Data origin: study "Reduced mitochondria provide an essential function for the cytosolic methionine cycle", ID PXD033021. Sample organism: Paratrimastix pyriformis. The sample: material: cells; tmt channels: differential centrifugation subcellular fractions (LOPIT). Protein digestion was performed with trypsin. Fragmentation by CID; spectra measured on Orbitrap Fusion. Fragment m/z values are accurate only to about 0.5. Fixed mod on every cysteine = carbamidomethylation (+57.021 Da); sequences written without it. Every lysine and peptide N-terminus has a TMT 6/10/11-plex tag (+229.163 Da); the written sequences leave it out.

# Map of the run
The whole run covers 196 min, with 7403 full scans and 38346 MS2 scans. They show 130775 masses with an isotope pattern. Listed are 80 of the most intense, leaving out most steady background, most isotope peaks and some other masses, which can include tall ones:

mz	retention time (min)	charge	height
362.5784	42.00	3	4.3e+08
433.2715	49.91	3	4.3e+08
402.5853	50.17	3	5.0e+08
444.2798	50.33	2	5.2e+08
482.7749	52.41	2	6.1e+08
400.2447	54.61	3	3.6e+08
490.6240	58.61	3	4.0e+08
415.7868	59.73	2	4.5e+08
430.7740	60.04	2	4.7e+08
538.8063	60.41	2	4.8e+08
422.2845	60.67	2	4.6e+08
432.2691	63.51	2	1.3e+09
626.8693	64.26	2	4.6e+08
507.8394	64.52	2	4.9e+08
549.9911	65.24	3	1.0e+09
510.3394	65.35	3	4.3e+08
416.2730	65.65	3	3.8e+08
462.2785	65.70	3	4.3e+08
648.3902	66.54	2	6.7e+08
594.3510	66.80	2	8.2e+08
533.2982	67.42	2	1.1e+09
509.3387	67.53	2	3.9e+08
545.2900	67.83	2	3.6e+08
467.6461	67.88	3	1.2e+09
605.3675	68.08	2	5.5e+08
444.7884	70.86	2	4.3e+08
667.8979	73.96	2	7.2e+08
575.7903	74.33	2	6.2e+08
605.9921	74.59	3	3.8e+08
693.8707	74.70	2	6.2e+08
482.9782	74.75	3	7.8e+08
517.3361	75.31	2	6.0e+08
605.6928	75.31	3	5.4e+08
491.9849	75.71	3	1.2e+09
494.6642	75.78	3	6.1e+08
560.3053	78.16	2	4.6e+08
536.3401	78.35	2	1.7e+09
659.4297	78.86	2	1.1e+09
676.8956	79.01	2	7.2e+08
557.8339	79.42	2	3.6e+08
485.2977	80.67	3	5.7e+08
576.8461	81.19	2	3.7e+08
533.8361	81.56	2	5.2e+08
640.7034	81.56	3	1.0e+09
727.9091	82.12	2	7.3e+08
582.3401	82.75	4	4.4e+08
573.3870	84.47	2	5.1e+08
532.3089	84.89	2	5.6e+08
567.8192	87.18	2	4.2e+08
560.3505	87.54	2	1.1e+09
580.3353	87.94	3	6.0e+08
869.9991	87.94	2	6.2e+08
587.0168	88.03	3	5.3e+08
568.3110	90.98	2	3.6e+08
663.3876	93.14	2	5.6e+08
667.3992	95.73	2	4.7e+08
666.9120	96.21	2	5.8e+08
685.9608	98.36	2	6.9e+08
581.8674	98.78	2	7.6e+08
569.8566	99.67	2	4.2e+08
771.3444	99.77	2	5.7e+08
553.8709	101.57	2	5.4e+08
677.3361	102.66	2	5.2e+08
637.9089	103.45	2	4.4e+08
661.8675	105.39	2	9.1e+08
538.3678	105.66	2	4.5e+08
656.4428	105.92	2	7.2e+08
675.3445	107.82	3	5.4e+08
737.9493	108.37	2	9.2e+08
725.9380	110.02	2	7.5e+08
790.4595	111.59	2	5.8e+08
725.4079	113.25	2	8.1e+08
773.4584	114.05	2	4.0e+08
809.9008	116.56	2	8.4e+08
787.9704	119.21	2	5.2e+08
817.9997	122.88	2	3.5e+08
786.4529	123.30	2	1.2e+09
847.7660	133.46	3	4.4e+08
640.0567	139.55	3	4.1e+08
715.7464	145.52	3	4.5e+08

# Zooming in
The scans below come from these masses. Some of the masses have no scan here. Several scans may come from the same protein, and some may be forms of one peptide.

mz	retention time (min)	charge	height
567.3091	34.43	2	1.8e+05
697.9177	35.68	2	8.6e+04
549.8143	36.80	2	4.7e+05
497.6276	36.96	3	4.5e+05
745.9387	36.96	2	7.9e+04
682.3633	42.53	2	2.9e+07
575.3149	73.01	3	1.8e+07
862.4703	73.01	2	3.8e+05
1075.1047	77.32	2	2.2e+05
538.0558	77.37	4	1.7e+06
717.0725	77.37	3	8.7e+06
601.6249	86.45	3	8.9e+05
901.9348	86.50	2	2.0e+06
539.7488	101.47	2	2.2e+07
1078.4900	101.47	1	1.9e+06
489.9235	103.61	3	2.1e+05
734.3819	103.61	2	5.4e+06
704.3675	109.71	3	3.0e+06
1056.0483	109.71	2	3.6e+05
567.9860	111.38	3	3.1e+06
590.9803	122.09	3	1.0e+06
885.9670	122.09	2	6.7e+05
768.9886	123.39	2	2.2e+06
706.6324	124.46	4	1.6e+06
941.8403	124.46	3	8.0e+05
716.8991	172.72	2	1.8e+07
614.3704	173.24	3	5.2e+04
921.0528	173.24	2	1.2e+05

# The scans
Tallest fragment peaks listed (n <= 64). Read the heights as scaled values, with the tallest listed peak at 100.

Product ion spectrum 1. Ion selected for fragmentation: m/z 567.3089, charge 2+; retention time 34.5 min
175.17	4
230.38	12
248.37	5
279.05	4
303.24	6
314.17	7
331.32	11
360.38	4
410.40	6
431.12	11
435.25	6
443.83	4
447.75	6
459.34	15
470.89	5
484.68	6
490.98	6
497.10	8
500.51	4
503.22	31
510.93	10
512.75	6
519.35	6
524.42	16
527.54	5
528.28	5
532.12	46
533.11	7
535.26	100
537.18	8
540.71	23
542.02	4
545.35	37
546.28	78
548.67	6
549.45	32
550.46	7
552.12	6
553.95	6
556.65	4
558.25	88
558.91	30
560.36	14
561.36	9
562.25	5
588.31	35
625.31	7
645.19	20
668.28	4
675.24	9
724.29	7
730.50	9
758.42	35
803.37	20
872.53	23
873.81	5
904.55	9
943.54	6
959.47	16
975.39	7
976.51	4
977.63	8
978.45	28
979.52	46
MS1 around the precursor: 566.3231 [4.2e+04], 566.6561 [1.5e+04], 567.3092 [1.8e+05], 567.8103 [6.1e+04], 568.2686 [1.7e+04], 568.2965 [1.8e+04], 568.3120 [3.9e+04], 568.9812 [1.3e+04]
Proposed peptide: TQEGINSR
How sure: very high
Source protein: 60S ribosomal protein L30 (PAPYR_9459, A0ABQ8UCE6)
Fragment annotation: [(175.17, "y1"), (303.24, "a1"), (331.32, "b1"), (431.12, "a2"), (459.34, "b2"), (528.28, "y5-H2O"), (546.28, "y5"), (558.25, "precursor-H2O^2"), (560.36, "a3"), (588.31, "b3"), (645.19, "b4"), (675.24, "y6"), (758.42, "b5"), (803.37, "y7"), (872.53, "b6"), (959.47, "b7")]

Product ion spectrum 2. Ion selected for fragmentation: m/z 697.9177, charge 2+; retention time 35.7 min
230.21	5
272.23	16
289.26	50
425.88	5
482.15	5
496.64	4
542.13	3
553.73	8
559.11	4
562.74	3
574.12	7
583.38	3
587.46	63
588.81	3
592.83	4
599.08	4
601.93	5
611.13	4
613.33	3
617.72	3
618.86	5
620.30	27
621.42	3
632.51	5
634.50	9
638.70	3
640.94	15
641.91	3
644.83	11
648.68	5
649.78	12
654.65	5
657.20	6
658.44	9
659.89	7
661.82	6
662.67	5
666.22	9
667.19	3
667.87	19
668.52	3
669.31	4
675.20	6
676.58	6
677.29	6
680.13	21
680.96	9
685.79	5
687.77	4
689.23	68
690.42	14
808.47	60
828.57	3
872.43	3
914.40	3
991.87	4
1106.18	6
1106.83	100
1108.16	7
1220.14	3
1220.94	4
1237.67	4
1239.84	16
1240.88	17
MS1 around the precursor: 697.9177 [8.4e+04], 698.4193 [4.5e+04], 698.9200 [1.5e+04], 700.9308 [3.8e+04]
Proposed peptide: KPHGIDNR
How sure: very low
Source protein: Ribosomal protein L32 (PAPYR_203, A0ABQ8UV44), if the peptide is right
Fragment annotation: [(272.23, "y2-NH3"), (289.26, "y2"), (587.46, "b1"), (689.23, "precursor-H2O^2"), (808.47, "y7"), (1106.83, "b6")]

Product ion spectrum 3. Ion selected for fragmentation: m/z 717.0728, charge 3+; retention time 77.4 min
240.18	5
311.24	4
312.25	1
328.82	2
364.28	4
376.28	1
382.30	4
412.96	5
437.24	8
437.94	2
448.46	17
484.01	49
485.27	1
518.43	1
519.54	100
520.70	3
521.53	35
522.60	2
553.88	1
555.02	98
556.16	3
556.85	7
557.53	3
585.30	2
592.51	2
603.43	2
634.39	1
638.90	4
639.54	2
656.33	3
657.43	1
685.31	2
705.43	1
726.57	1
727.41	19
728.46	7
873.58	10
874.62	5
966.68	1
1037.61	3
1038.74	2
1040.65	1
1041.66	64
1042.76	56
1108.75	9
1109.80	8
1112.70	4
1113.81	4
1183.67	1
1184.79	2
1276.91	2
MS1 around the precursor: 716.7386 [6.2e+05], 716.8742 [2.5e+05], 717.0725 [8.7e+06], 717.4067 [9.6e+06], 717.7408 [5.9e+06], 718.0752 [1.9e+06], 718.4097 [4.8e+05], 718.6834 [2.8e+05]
Proposed peptide: AAAAAAAPAAAAPAPAAEEK
How sure: very high
Source protein: Nascent polypeptide-associated complex subunit beta (PAPYR_10044, A0ABQ8U6W8)
Fragment annotation: [(328.82, "b6^2"), (364.28, "b7^2"), (437.24, "y6^2"), (448.46, "b9^2"), (484.01, "b10^2"), (519.54, "b11^2"), (521.53, "y8^2"), (555.02, "b12^2"), (556.85, "y9^2"), (603.43, "b13^2"), (634.39, "y3"), (638.90, "b14^2"), (656.33, "b6"), (657.43, "b6 M+1"), (705.43, "y4"), (727.41, "b7"), (728.46, "b7 M+1"), (873.58, "y6"), (874.62, "y6 M+1"), (966.68, "b10"), (1037.61, "b11"), (1038.74, "b11 M+1"), (1041.66, "y8"), (1108.75, "b12"), (1109.80, "b12 M+1"), (1112.70, "y9")]

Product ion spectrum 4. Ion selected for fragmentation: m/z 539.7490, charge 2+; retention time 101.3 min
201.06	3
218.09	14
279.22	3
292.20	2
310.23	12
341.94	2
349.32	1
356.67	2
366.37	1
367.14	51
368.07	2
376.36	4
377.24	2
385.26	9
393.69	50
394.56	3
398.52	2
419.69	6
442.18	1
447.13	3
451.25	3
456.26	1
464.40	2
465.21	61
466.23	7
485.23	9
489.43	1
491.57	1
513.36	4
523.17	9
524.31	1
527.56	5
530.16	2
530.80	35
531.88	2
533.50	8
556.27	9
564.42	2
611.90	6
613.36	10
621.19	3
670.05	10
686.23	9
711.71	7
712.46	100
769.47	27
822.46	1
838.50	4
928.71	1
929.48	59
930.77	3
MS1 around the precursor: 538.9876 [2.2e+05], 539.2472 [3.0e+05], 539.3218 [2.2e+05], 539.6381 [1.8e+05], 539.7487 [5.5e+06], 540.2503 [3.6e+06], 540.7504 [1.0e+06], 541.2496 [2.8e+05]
Proposed peptide: YYGVGCM
How sure: very high
Source protein: 60S ribosomal protein L30 (PAPYR_9459, A0ABQ8UCE6)
Fragment annotation: [(292.20, "y2-H2O"), (310.23, "y2"), (367.14, "y3"), (368.07, "y3 M+1"), (523.17, "y5"), (524.31, "y5 M+1"), (530.80, "precursor-H2O^2"), (556.27, "b2"), (613.36, "b3"), (686.23, "y6"), (712.46, "b4"), (769.47, "b5"), (929.48, "b6")]

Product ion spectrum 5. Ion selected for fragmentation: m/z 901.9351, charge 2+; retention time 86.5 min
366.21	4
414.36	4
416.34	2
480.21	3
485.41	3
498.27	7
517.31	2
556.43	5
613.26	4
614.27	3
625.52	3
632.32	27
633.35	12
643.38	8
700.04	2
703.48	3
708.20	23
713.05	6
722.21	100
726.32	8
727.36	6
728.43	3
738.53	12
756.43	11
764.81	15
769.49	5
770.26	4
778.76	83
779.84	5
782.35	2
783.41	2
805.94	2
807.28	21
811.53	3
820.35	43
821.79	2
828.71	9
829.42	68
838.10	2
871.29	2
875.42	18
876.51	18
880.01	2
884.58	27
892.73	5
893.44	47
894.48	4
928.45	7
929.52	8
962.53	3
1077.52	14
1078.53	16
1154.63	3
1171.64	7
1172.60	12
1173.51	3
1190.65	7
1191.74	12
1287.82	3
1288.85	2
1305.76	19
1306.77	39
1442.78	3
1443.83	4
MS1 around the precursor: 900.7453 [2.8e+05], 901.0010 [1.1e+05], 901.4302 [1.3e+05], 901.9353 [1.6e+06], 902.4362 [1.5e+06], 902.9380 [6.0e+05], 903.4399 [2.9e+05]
Proposed peptide: SVTDAGDSDIDHLTQ
How sure: very high
Source protein: 60S ribosomal protein L30 (PAPYR_9459, A0ABQ8UCE6)
Fragment annotation: [(416.34, "b2"), (480.21, "y4-H2O"), (498.27, "y4"), (517.31, "b3"), (613.26, "y5"), (632.32, "b4"), (633.35, "b4 M+1"), (703.48, "b5"), (722.21, "b12^2"), (726.32, "y6"), (778.76, "b13^2"), (875.42, "b7"), (928.45, "y8"), (962.53, "b8"), (1077.52, "b9"), (1171.64, "y11"), (1172.60, "b10-H2O"), (1173.51, "b10-H2O M+1"), (1190.65, "b10"), (1305.76, "b11"), (1442.78, "b12")]

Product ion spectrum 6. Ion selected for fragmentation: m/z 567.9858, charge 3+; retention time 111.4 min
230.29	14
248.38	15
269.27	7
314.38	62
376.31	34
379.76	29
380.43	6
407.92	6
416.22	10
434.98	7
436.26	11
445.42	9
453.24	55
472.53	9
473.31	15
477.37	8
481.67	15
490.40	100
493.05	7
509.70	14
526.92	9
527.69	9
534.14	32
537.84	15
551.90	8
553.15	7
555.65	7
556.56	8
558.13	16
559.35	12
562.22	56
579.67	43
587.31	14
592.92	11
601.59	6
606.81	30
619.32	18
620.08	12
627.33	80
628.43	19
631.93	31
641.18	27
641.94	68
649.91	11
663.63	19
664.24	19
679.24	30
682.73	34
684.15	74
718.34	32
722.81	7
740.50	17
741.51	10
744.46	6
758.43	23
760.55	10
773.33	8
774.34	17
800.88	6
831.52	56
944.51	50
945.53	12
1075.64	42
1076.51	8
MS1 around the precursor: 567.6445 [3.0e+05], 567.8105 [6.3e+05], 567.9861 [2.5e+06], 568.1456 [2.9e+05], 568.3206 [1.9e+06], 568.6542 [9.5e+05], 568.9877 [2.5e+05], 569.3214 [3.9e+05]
Proposed peptide: DLEMLLMHNK
How sure: very high
Source protein: Ribosomal protein L32 (PAPYR_203, A0ABQ8UV44)
Fragment annotation: [(314.38, "y3^2"), (376.31, "y1"), (379.76, "y4^2"), (416.22, "b5^2"), (436.26, "y5^2"), (453.24, "y9^3"), (490.40, "y2"), (493.05, "y6^2"), (562.22, "precursor-H2O^3"), (587.31, "b3"), (606.81, "b8^2"), (627.33, "y3"), (628.43, "y3 M+1"), (664.24, "b9^2"), (679.24, "y9^2"), (718.34, "b4"), (740.50, "y4-H2O"), (741.51, "y4-H2O M+1"), (758.43, "y4"), (831.52, "b5"), (944.51, "b6"), (945.53, "b6 M+1"), (1075.64, "b7"), (1076.51, "b7 M+1")]

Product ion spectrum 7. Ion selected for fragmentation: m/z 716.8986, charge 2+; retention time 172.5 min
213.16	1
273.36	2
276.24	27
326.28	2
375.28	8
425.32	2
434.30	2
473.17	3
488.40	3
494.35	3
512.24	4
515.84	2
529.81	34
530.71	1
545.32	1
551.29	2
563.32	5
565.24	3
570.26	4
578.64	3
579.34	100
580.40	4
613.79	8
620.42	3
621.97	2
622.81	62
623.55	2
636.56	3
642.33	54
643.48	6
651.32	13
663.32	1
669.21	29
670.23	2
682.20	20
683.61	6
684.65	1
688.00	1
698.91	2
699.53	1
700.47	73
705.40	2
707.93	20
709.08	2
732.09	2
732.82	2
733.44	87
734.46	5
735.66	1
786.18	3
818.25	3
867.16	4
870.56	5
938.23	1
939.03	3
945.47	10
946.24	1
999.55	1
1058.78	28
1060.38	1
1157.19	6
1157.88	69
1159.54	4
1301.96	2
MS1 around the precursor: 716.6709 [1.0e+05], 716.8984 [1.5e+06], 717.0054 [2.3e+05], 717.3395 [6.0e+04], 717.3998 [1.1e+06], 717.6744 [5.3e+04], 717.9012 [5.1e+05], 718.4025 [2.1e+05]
Proposed peptide: GFEGLPDLVSGL
How sure: very high
Source protein: Nascent polypeptide-associated complex subunit beta (PAPYR_10044, A0ABQ8U6W8)
Fragment annotation: [(276.24, "y3"), (375.28, "y4"), (434.30, "b2"), (488.40, "y5"), (545.32, "b3-H2O"), (563.32, "b3"), (620.42, "b4"), (700.47, "y7"), (707.93, "precursor-H2O^2"), (733.44, "b5"), (734.46, "b5 M+1"), (870.56, "y9"), (945.47, "b7"), (1058.78, "b8"), (1157.88, "b9")]

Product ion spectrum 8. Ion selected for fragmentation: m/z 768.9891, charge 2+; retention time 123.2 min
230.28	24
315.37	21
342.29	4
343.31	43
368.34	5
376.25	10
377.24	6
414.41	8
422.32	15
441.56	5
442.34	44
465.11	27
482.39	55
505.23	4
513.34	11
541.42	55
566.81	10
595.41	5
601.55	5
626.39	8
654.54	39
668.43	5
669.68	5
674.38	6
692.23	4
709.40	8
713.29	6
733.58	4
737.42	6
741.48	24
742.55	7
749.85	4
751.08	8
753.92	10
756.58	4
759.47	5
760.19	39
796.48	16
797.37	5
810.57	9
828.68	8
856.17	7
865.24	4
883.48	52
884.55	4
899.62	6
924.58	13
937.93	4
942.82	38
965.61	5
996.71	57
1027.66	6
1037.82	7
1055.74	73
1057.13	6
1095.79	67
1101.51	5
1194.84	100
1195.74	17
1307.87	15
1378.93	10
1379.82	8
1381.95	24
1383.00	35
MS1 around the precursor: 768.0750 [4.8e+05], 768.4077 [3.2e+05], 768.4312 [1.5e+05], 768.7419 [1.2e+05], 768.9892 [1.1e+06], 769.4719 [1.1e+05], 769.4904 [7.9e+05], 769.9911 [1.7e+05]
Proposed peptide: IVVISSNIPPLR
How sure: very high
Source protein: 60S ribosomal protein L30 (PAPYR_9459, A0ABQ8UCE6)
Fragment annotation: [(315.37, "a1"), (343.31, "b1"), (368.34, "y3-NH3"), (414.41, "a2"), (442.34, "b2"), (482.39, "y4"), (513.34, "a3"), (541.42, "b3"), (595.41, "y5"), (654.54, "b4"), (709.40, "y6"), (741.48, "b5"), (742.55, "b5 M+1"), (760.19, "precursor-H2O^2"), (796.48, "y7"), (797.37, "y7 M+1"), (810.57, "b6-H2O"), (828.68, "b6"), (883.48, "y8"), (884.55, "y8 M+1"), (924.58, "b7-H2O"), (942.82, "b7"), (996.71, "y9"), (1027.66, "a8"), (1037.82, "b8-H2O"), (1055.74, "b8"), (1095.79, "y10"), (1194.84, "y11"), (1195.74, "y11 M+1")]

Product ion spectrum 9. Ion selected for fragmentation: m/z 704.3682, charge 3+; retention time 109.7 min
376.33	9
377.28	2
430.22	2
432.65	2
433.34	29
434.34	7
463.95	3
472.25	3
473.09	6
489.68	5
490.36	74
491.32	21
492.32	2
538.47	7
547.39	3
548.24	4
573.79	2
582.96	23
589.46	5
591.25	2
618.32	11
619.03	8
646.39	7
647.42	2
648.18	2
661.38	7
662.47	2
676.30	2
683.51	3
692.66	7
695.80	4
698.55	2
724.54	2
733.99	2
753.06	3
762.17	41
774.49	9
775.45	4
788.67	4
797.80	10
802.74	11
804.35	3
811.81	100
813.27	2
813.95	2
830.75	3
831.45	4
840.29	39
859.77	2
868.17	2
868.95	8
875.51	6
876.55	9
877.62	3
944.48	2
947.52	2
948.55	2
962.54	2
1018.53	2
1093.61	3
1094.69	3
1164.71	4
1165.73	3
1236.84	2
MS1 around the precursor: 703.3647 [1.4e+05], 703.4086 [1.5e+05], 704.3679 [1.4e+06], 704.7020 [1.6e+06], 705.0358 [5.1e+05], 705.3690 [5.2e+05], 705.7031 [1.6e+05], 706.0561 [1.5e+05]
Proposed peptide: CSALLTSMAADDGVGGK
How sure: very high
Source protein: 6-phosphogluconate dehydrogenase, decarboxylating (PAPYR_3116, A0ABQ8UR16)
Fragment annotation: [(376.33, "y1"), (377.28, "y1 M+1"), (433.34, "y2"), (434.34, "y2 M+1"), (490.36, "y3"), (491.32, "y3 M+1"), (547.39, "b8^2"), (548.24, "b3"), (582.96, "b9^2"), (589.46, "y4"), (618.32, "b10^2"), (619.03, "y11^2"), (646.39, "y5"), (647.42, "y5 M+1"), (661.38, "b4"), (662.47, "b4 M+1"), (762.17, "b13^2"), (774.49, "b5"), (775.45, "b5 M+1"), (802.74, "b14-H2O^2"), (811.81, "b14^2"), (840.29, "b15^2"), (875.51, "b6"), (876.55, "y7"), (877.62, "y7 M+1"), (947.52, "y8"), (948.55, "y8 M+1"), (962.54, "b7"), (1018.53, "y9"), (1093.61, "b8"), (1164.71, "b9"), (1165.73, "b9 M+1")]

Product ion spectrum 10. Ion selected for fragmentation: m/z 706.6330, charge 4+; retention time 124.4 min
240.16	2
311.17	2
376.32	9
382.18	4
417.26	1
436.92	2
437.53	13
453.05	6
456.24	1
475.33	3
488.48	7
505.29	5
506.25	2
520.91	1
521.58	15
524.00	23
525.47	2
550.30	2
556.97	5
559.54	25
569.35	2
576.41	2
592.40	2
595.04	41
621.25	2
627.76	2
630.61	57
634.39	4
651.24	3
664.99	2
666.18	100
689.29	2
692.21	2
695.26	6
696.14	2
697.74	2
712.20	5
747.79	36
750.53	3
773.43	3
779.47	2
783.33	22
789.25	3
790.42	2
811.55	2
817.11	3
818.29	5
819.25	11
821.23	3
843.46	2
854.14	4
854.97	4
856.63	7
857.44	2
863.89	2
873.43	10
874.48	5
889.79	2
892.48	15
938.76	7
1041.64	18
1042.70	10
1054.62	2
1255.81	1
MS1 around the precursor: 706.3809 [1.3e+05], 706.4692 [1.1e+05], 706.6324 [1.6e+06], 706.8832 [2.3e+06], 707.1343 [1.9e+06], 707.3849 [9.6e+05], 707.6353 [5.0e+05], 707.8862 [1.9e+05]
Compared with scan 3, this peptide measures about 674.31 Da heavier. Recurring here: that scan's y3, y6, y6^2, y8, y8^2 and y9^2. Shifted by that mass, divided by the ion's charge: scan 3's b6^2 to 666.18 (b13^2 here), b10^2 to 821.23 (b17^2 here).
Proposed peptide: NFEAAAAAAAAAAAPAAAAPAPAAEEK
How sure: very high
Source protein: Nascent polypeptide-associated complex subunit beta (PAPYR_10044, A0ABQ8U6W8)
Fragment annotation: [(376.32, "y1"), (437.53, "y6^2"), (505.29, "y2"), (506.25, "y2 M+1"), (521.58, "y8^2"), (524.00, "b9^2"), (556.97, "y9^2"), (559.54, "b10^2"), (595.04, "b11^2"), (630.61, "b12^2"), (634.39, "y3"), (666.18, "b13^2"), (712.20, "y13^2"), (747.79, "y14^2"), (783.33, "y15^2"), (821.23, "b17^2"), (854.14, "y17^2"), (873.43, "y6"), (874.48, "y6 M+1"), (1041.64, "y8"), (1042.70, "y8 M+1")]

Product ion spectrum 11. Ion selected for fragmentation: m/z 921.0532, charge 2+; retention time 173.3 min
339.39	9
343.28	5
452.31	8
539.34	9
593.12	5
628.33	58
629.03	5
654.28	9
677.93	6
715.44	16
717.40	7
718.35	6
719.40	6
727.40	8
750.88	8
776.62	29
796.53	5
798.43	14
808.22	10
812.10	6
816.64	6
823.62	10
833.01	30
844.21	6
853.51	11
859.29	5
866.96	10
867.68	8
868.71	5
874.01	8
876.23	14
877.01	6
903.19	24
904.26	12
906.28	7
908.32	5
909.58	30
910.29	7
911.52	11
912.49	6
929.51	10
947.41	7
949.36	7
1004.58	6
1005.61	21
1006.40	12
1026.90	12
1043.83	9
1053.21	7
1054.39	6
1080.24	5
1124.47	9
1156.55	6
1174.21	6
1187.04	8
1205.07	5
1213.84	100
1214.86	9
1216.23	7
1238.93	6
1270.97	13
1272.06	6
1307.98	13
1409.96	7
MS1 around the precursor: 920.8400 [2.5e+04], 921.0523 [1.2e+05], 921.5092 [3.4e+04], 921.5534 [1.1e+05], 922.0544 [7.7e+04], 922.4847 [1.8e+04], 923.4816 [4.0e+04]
Proposed peptide: TLSLATLNGIPVAALSA
How sure: high
Source protein: 6-phosphogluconate dehydrogenase, decarboxylating (PAPYR_3116, A0ABQ8UR16)
Fragment annotation: [(628.33, "y7"), (715.44, "b5"), (798.43, "y9 or b6-H2O"), (911.52, "b7-H2O"), (929.51, "b7"), (1213.84, "b10"), (1214.86, "b10 M+1"), (1409.96, "b12")]

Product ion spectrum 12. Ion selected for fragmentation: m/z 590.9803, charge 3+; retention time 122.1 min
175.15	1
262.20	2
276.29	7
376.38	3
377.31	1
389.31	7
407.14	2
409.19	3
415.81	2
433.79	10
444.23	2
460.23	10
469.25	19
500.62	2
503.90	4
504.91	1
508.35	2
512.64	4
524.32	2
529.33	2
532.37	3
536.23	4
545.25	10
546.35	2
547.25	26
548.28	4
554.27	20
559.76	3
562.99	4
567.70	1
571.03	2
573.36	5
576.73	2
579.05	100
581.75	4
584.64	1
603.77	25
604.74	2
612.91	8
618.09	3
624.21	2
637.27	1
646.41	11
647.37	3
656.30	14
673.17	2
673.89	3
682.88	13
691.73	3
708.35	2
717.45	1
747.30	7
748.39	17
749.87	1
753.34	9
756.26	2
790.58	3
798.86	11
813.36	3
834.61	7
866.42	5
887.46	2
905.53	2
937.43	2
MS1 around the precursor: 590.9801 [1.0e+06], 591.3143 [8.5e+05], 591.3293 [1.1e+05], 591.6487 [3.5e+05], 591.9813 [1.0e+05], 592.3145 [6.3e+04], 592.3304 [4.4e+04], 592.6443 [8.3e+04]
Proposed peptide: YCAEIASTVSALTR
How sure: very high
Source protein: Ribosomal protein L32 (PAPYR_203, A0ABQ8UV44)
Fragment annotation: [(276.29, "y2"), (389.31, "y3"), (433.79, "b5^2"), (460.23, "y4"), (469.25, "b6^2"), (503.90, "b7-H2O^2"), (547.25, "y5"), (548.28, "y5 M+1"), (554.27, "b8-H2O^2"), (603.77, "b9-H2O^2"), (612.91, "b9^2"), (646.41, "y6"), (656.30, "b10^2"), (682.88, "b11-H2O^2"), (747.30, "y7"), (748.39, "b12^2"), (753.34, "b4"), (798.86, "b13^2"), (834.61, "y8"), (866.42, "b5"), (905.53, "y9"), (937.43, "b6")]

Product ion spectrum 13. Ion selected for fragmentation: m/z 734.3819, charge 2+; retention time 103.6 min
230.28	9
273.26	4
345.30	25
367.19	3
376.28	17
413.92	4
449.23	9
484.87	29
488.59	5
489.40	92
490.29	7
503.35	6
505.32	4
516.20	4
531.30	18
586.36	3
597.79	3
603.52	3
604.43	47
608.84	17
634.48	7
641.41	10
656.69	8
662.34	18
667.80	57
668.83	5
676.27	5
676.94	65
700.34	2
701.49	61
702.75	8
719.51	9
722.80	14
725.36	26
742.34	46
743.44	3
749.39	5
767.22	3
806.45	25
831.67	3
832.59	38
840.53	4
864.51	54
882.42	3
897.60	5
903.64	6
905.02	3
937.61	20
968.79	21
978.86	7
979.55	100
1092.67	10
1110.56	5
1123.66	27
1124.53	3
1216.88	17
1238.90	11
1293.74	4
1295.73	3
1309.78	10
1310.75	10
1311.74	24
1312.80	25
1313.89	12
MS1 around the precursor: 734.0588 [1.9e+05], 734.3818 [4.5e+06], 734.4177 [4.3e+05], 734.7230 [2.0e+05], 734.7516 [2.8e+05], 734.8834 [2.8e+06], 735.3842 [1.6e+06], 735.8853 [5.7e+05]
Proposed peptide: DWMSDDLK
How sure: very high
Source protein: 6-phosphogluconate dehydrogenase, decarboxylating (PAPYR_3116, A0ABQ8UR16)
Fragment annotation: [(345.30, "b1"), (376.28, "y1"), (489.40, "y2"), (490.29, "y2 M+1"), (503.35, "a2"), (531.30, "b2"), (586.36, "y3-H2O"), (604.43, "y3"), (634.48, "a3"), (662.34, "b3"), (719.51, "y4"), (725.36, "precursor-H2O^2"), (749.39, "b4"), (806.45, "y5"), (864.51, "b5"), (937.61, "y6"), (979.55, "b6"), (1092.67, "b7"), (1123.66, "y7"), (1124.53, "y7 M+1")]

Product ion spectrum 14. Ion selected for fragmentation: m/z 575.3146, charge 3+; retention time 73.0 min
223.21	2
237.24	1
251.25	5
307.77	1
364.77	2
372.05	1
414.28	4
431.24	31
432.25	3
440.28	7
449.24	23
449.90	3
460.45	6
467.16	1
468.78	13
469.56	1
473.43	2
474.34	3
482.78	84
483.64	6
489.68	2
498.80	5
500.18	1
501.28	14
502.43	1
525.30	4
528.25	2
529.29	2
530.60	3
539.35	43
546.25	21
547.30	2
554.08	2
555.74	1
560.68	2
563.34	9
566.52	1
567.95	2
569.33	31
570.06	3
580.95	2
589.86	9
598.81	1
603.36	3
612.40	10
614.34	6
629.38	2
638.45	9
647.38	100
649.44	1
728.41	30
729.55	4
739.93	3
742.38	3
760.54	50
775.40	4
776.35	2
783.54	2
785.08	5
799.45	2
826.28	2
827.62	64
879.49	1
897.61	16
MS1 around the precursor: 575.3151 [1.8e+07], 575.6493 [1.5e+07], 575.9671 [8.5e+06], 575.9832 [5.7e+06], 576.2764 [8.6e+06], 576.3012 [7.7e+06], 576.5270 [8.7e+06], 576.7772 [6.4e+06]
Proposed peptide: AAELNVHLTN[Deamidated]GQAR
How sure: high
Alternatives: AAELNVHLTNGQ[Deamidated]AR (very low)
Source protein: Ribosomal protein L32 (PAPYR_203, A0ABQ8UV44)
Fragment annotation for the leading candidate: [(431.24, "y4"), (432.25, "y4 M+1"), (440.28, "y8-H2O^2"), (449.24, "y8^2"), (482.78, "b7^2"), (498.80, "y9^2"), (501.28, "b3"), (502.43, "b3 M+1"), (539.35, "b8^2"), (546.25, "y5"), (547.30, "y5 M+1"), (569.33, "precursor-H2O^3"), (580.95, "b9-H2O^2"), (589.86, "b9^2"), (603.36, "y11-H2O^2"), (612.40, "y11^2"), (614.34, "b4"), (638.45, "b10-H2O^2"), (647.38, "y6 or b10^2"), (728.41, "b5"), (729.55, "b5 M+1"), (739.93, "b12^2"), (742.38, "y7-H2O"), (760.54, "y7"), (775.40, "b13^2"), (799.45, "a6"), (827.62, "b6"), (897.61, "y8")]

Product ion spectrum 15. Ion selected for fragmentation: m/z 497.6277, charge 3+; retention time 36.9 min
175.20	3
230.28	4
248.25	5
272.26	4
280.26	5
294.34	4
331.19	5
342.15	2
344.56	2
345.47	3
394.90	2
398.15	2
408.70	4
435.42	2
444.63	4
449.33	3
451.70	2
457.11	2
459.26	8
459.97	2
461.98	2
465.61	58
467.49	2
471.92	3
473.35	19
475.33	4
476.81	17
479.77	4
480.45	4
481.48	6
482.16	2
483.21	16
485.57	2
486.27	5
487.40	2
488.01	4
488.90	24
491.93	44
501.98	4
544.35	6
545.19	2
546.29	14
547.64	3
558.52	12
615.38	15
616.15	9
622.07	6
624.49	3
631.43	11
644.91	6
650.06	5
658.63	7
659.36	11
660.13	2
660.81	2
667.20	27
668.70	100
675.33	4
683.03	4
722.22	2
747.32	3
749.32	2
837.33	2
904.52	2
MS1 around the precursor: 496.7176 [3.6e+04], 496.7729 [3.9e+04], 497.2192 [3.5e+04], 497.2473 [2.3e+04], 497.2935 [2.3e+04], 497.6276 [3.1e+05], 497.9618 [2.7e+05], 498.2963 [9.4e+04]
Relative to scan 1, this peptide measures about 357.26 Da heavier. Recurring here: that scan's y1, y5 and y6.
Proposed peptide: KTQEGINSR
How sure: very high
Source protein: 60S ribosomal protein L30 (PAPYR_9459, A0ABQ8UCE6)
Fragment annotation: [(175.20, "y1"), (473.35, "b4^2"), (491.93, "precursor-H2O^3"), (501.98, "b5^2"), (546.29, "y5"), (558.52, "b6^2"), (615.38, "b7^2"), (659.36, "b8^2"), (675.33, "y6"), (904.52, "y8")]

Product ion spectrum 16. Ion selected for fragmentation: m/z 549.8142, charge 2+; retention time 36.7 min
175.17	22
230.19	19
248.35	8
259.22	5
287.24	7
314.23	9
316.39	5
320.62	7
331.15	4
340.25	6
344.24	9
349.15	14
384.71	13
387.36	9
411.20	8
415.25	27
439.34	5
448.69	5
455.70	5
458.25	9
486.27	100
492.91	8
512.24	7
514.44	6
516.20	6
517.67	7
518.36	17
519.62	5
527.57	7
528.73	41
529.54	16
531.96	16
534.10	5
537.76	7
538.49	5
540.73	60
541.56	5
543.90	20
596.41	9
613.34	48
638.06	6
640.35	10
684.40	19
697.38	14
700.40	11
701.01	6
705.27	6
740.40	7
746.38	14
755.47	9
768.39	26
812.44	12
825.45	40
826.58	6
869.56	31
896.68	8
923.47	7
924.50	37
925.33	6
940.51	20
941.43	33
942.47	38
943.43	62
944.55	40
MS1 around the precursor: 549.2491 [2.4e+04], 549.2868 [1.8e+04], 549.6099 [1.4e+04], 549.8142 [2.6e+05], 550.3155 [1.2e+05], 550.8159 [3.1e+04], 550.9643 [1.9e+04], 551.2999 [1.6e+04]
Proposed peptide: GGAAPGGAGVR
How sure: very high
Source protein: Serine/threonine-protein kinase ppk5 (PAPYR_9378, A0ABQ8U8J0)
Fragment annotation: [(175.17, "y1"), (230.19, "y5^2"), (259.22, "a1"), (287.24, "b1"), (314.23, "y3-NH3"), (331.15, "y3"), (344.24, "b2"), (387.36, "a3"), (415.25, "b3"), (458.25, "a4"), (486.27, "b4"), (516.20, "y6"), (540.73, "precursor-H2O^2"), (613.34, "y7"), (640.35, "b6"), (684.40, "y8"), (697.38, "b7"), (740.40, "a8"), (755.47, "y9"), (768.39, "b8"), (812.44, "y10"), (825.45, "b9"), (826.58, "b9 M+1"), (924.50, "b10"), (925.33, "b10 M+1")]

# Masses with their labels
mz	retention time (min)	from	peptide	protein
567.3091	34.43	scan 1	TQEGINSR	60S ribosomal protein L30 (A0ABQ8UCE6)
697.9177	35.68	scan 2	KPHGIDNR (only a guess)	Ribosomal protein L32 (A0ABQ8UV44), if the peptide is right
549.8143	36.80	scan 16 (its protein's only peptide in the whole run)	GGAAPGGAGVR	Serine/threonine-protein kinase ppk5 (A0ABQ8U8J0) (rests on one peptide)
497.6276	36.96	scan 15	KTQEGINSR	60S ribosomal protein L30 (A0ABQ8UCE6)
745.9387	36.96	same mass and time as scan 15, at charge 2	KTQEGINSR	60S ribosomal protein L30 (A0ABQ8UCE6)
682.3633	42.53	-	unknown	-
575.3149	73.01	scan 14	AAELNVHLTN[Deamidated]GQAR (site uncertain)	Ribosomal protein L32 (A0ABQ8UV44)
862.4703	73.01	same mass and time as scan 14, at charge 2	AAELNVHLTN[Deamidated]GQAR (site uncertain)	Ribosomal protein L32 (A0ABQ8UV44)
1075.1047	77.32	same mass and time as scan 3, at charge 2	AAAAAAAPAAAAPAPAAEEK	Nascent polypeptide-associated complex subunit beta (A0ABQ8U6W8)
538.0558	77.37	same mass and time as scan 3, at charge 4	AAAAAAAPAAAAPAPAAEEK	Nascent polypeptide-associated complex subunit beta (A0ABQ8U6W8)
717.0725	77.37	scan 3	AAAAAAAPAAAAPAPAAEEK	Nascent polypeptide-associated complex subunit beta (A0ABQ8U6W8)
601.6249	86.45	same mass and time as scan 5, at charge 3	SVTDAGDSDIDHLTQ	60S ribosomal protein L30 (A0ABQ8UCE6)
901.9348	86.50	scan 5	SVTDAGDSDIDHLTQ	60S ribosomal protein L30 (A0ABQ8UCE6)
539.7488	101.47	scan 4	YYGVGCM	60S ribosomal protein L30 (A0ABQ8UCE6)
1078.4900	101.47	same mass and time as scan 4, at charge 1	YYGVGCM	60S ribosomal protein L30 (A0ABQ8UCE6)
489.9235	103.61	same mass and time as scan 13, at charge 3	DWMSDDLK	6-phosphogluconate dehydrogenase, decarboxylating (A0ABQ8UR16)
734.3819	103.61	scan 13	DWMSDDLK	6-phosphogluconate dehydrogenase, decarboxylating (A0ABQ8UR16)
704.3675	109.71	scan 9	CSALLTSMAADDGVGGK	6-phosphogluconate dehydrogenase, decarboxylating (A0ABQ8UR16)
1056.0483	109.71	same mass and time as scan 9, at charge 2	CSALLTSMAADDGVGGK	6-phosphogluconate dehydrogenase, decarboxylating (A0ABQ8UR16)
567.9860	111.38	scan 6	DLEMLLMHNK	Ribosomal protein L32 (A0ABQ8UV44)
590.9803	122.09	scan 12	YCAEIASTVSALTR	Ribosomal protein L32 (A0ABQ8UV44)
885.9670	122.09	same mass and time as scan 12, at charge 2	YCAEIASTVSALTR	Ribosomal protein L32 (A0ABQ8UV44)
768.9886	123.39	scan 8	IVVISSNIPPLR	60S ribosomal protein L30 (A0ABQ8UCE6)
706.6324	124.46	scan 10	NFEAAAAAAAAAAAPAAAAPAPAAEEK	Nascent polypeptide-associated complex subunit beta (A0ABQ8U6W8)
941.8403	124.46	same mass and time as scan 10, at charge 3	NFEAAAAAAAAAAAPAAAAPAPAAEEK	Nascent polypeptide-associated complex subunit beta (A0ABQ8U6W8)
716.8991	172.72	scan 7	GFEGLPDLVSGL	Nascent polypeptide-associated complex subunit beta (A0ABQ8U6W8)
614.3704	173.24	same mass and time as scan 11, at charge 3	TLSLATLNGIPVAALSA	6-phosphogluconate dehydrogenase, decarboxylating (A0ABQ8UR16)
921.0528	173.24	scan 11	TLSLATLNGIPVAALSA	6-phosphogluconate dehydrogenase, decarboxylating (A0ABQ8UR16)

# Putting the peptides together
- Scans 1, 4, 5, 8 and 15: 5 peptides of 60S ribosomal protein L30 (PAPYR_9459, A0ABQ8UCE6). These scans cover residues 11-19, 47-58 and 90-111 of its 111 residues.
- Scans 3, 7 and 10: 3 peptides of Nascent polypeptide-associated complex subunit beta (PAPYR_10044, A0ABQ8U6W8). These scans cover residues 116-154 of its 164 residues.
- Scans 6, 12 and 14: 3 peptides of Ribosomal protein L32 (PAPYR_203, A0ABQ8UV44). These scans cover residues 76-85, 87-100 and 107-120 of its 127 residues. Scan 2 may belong here too.
- Scans 9, 11 and 13: 3 peptides of 6-phosphogluconate dehydrogenase, decarboxylating (PAPYR_3116, A0ABQ8UR16). These scans cover residues 325-341, 564-571 and 585-601 of its 651 residues.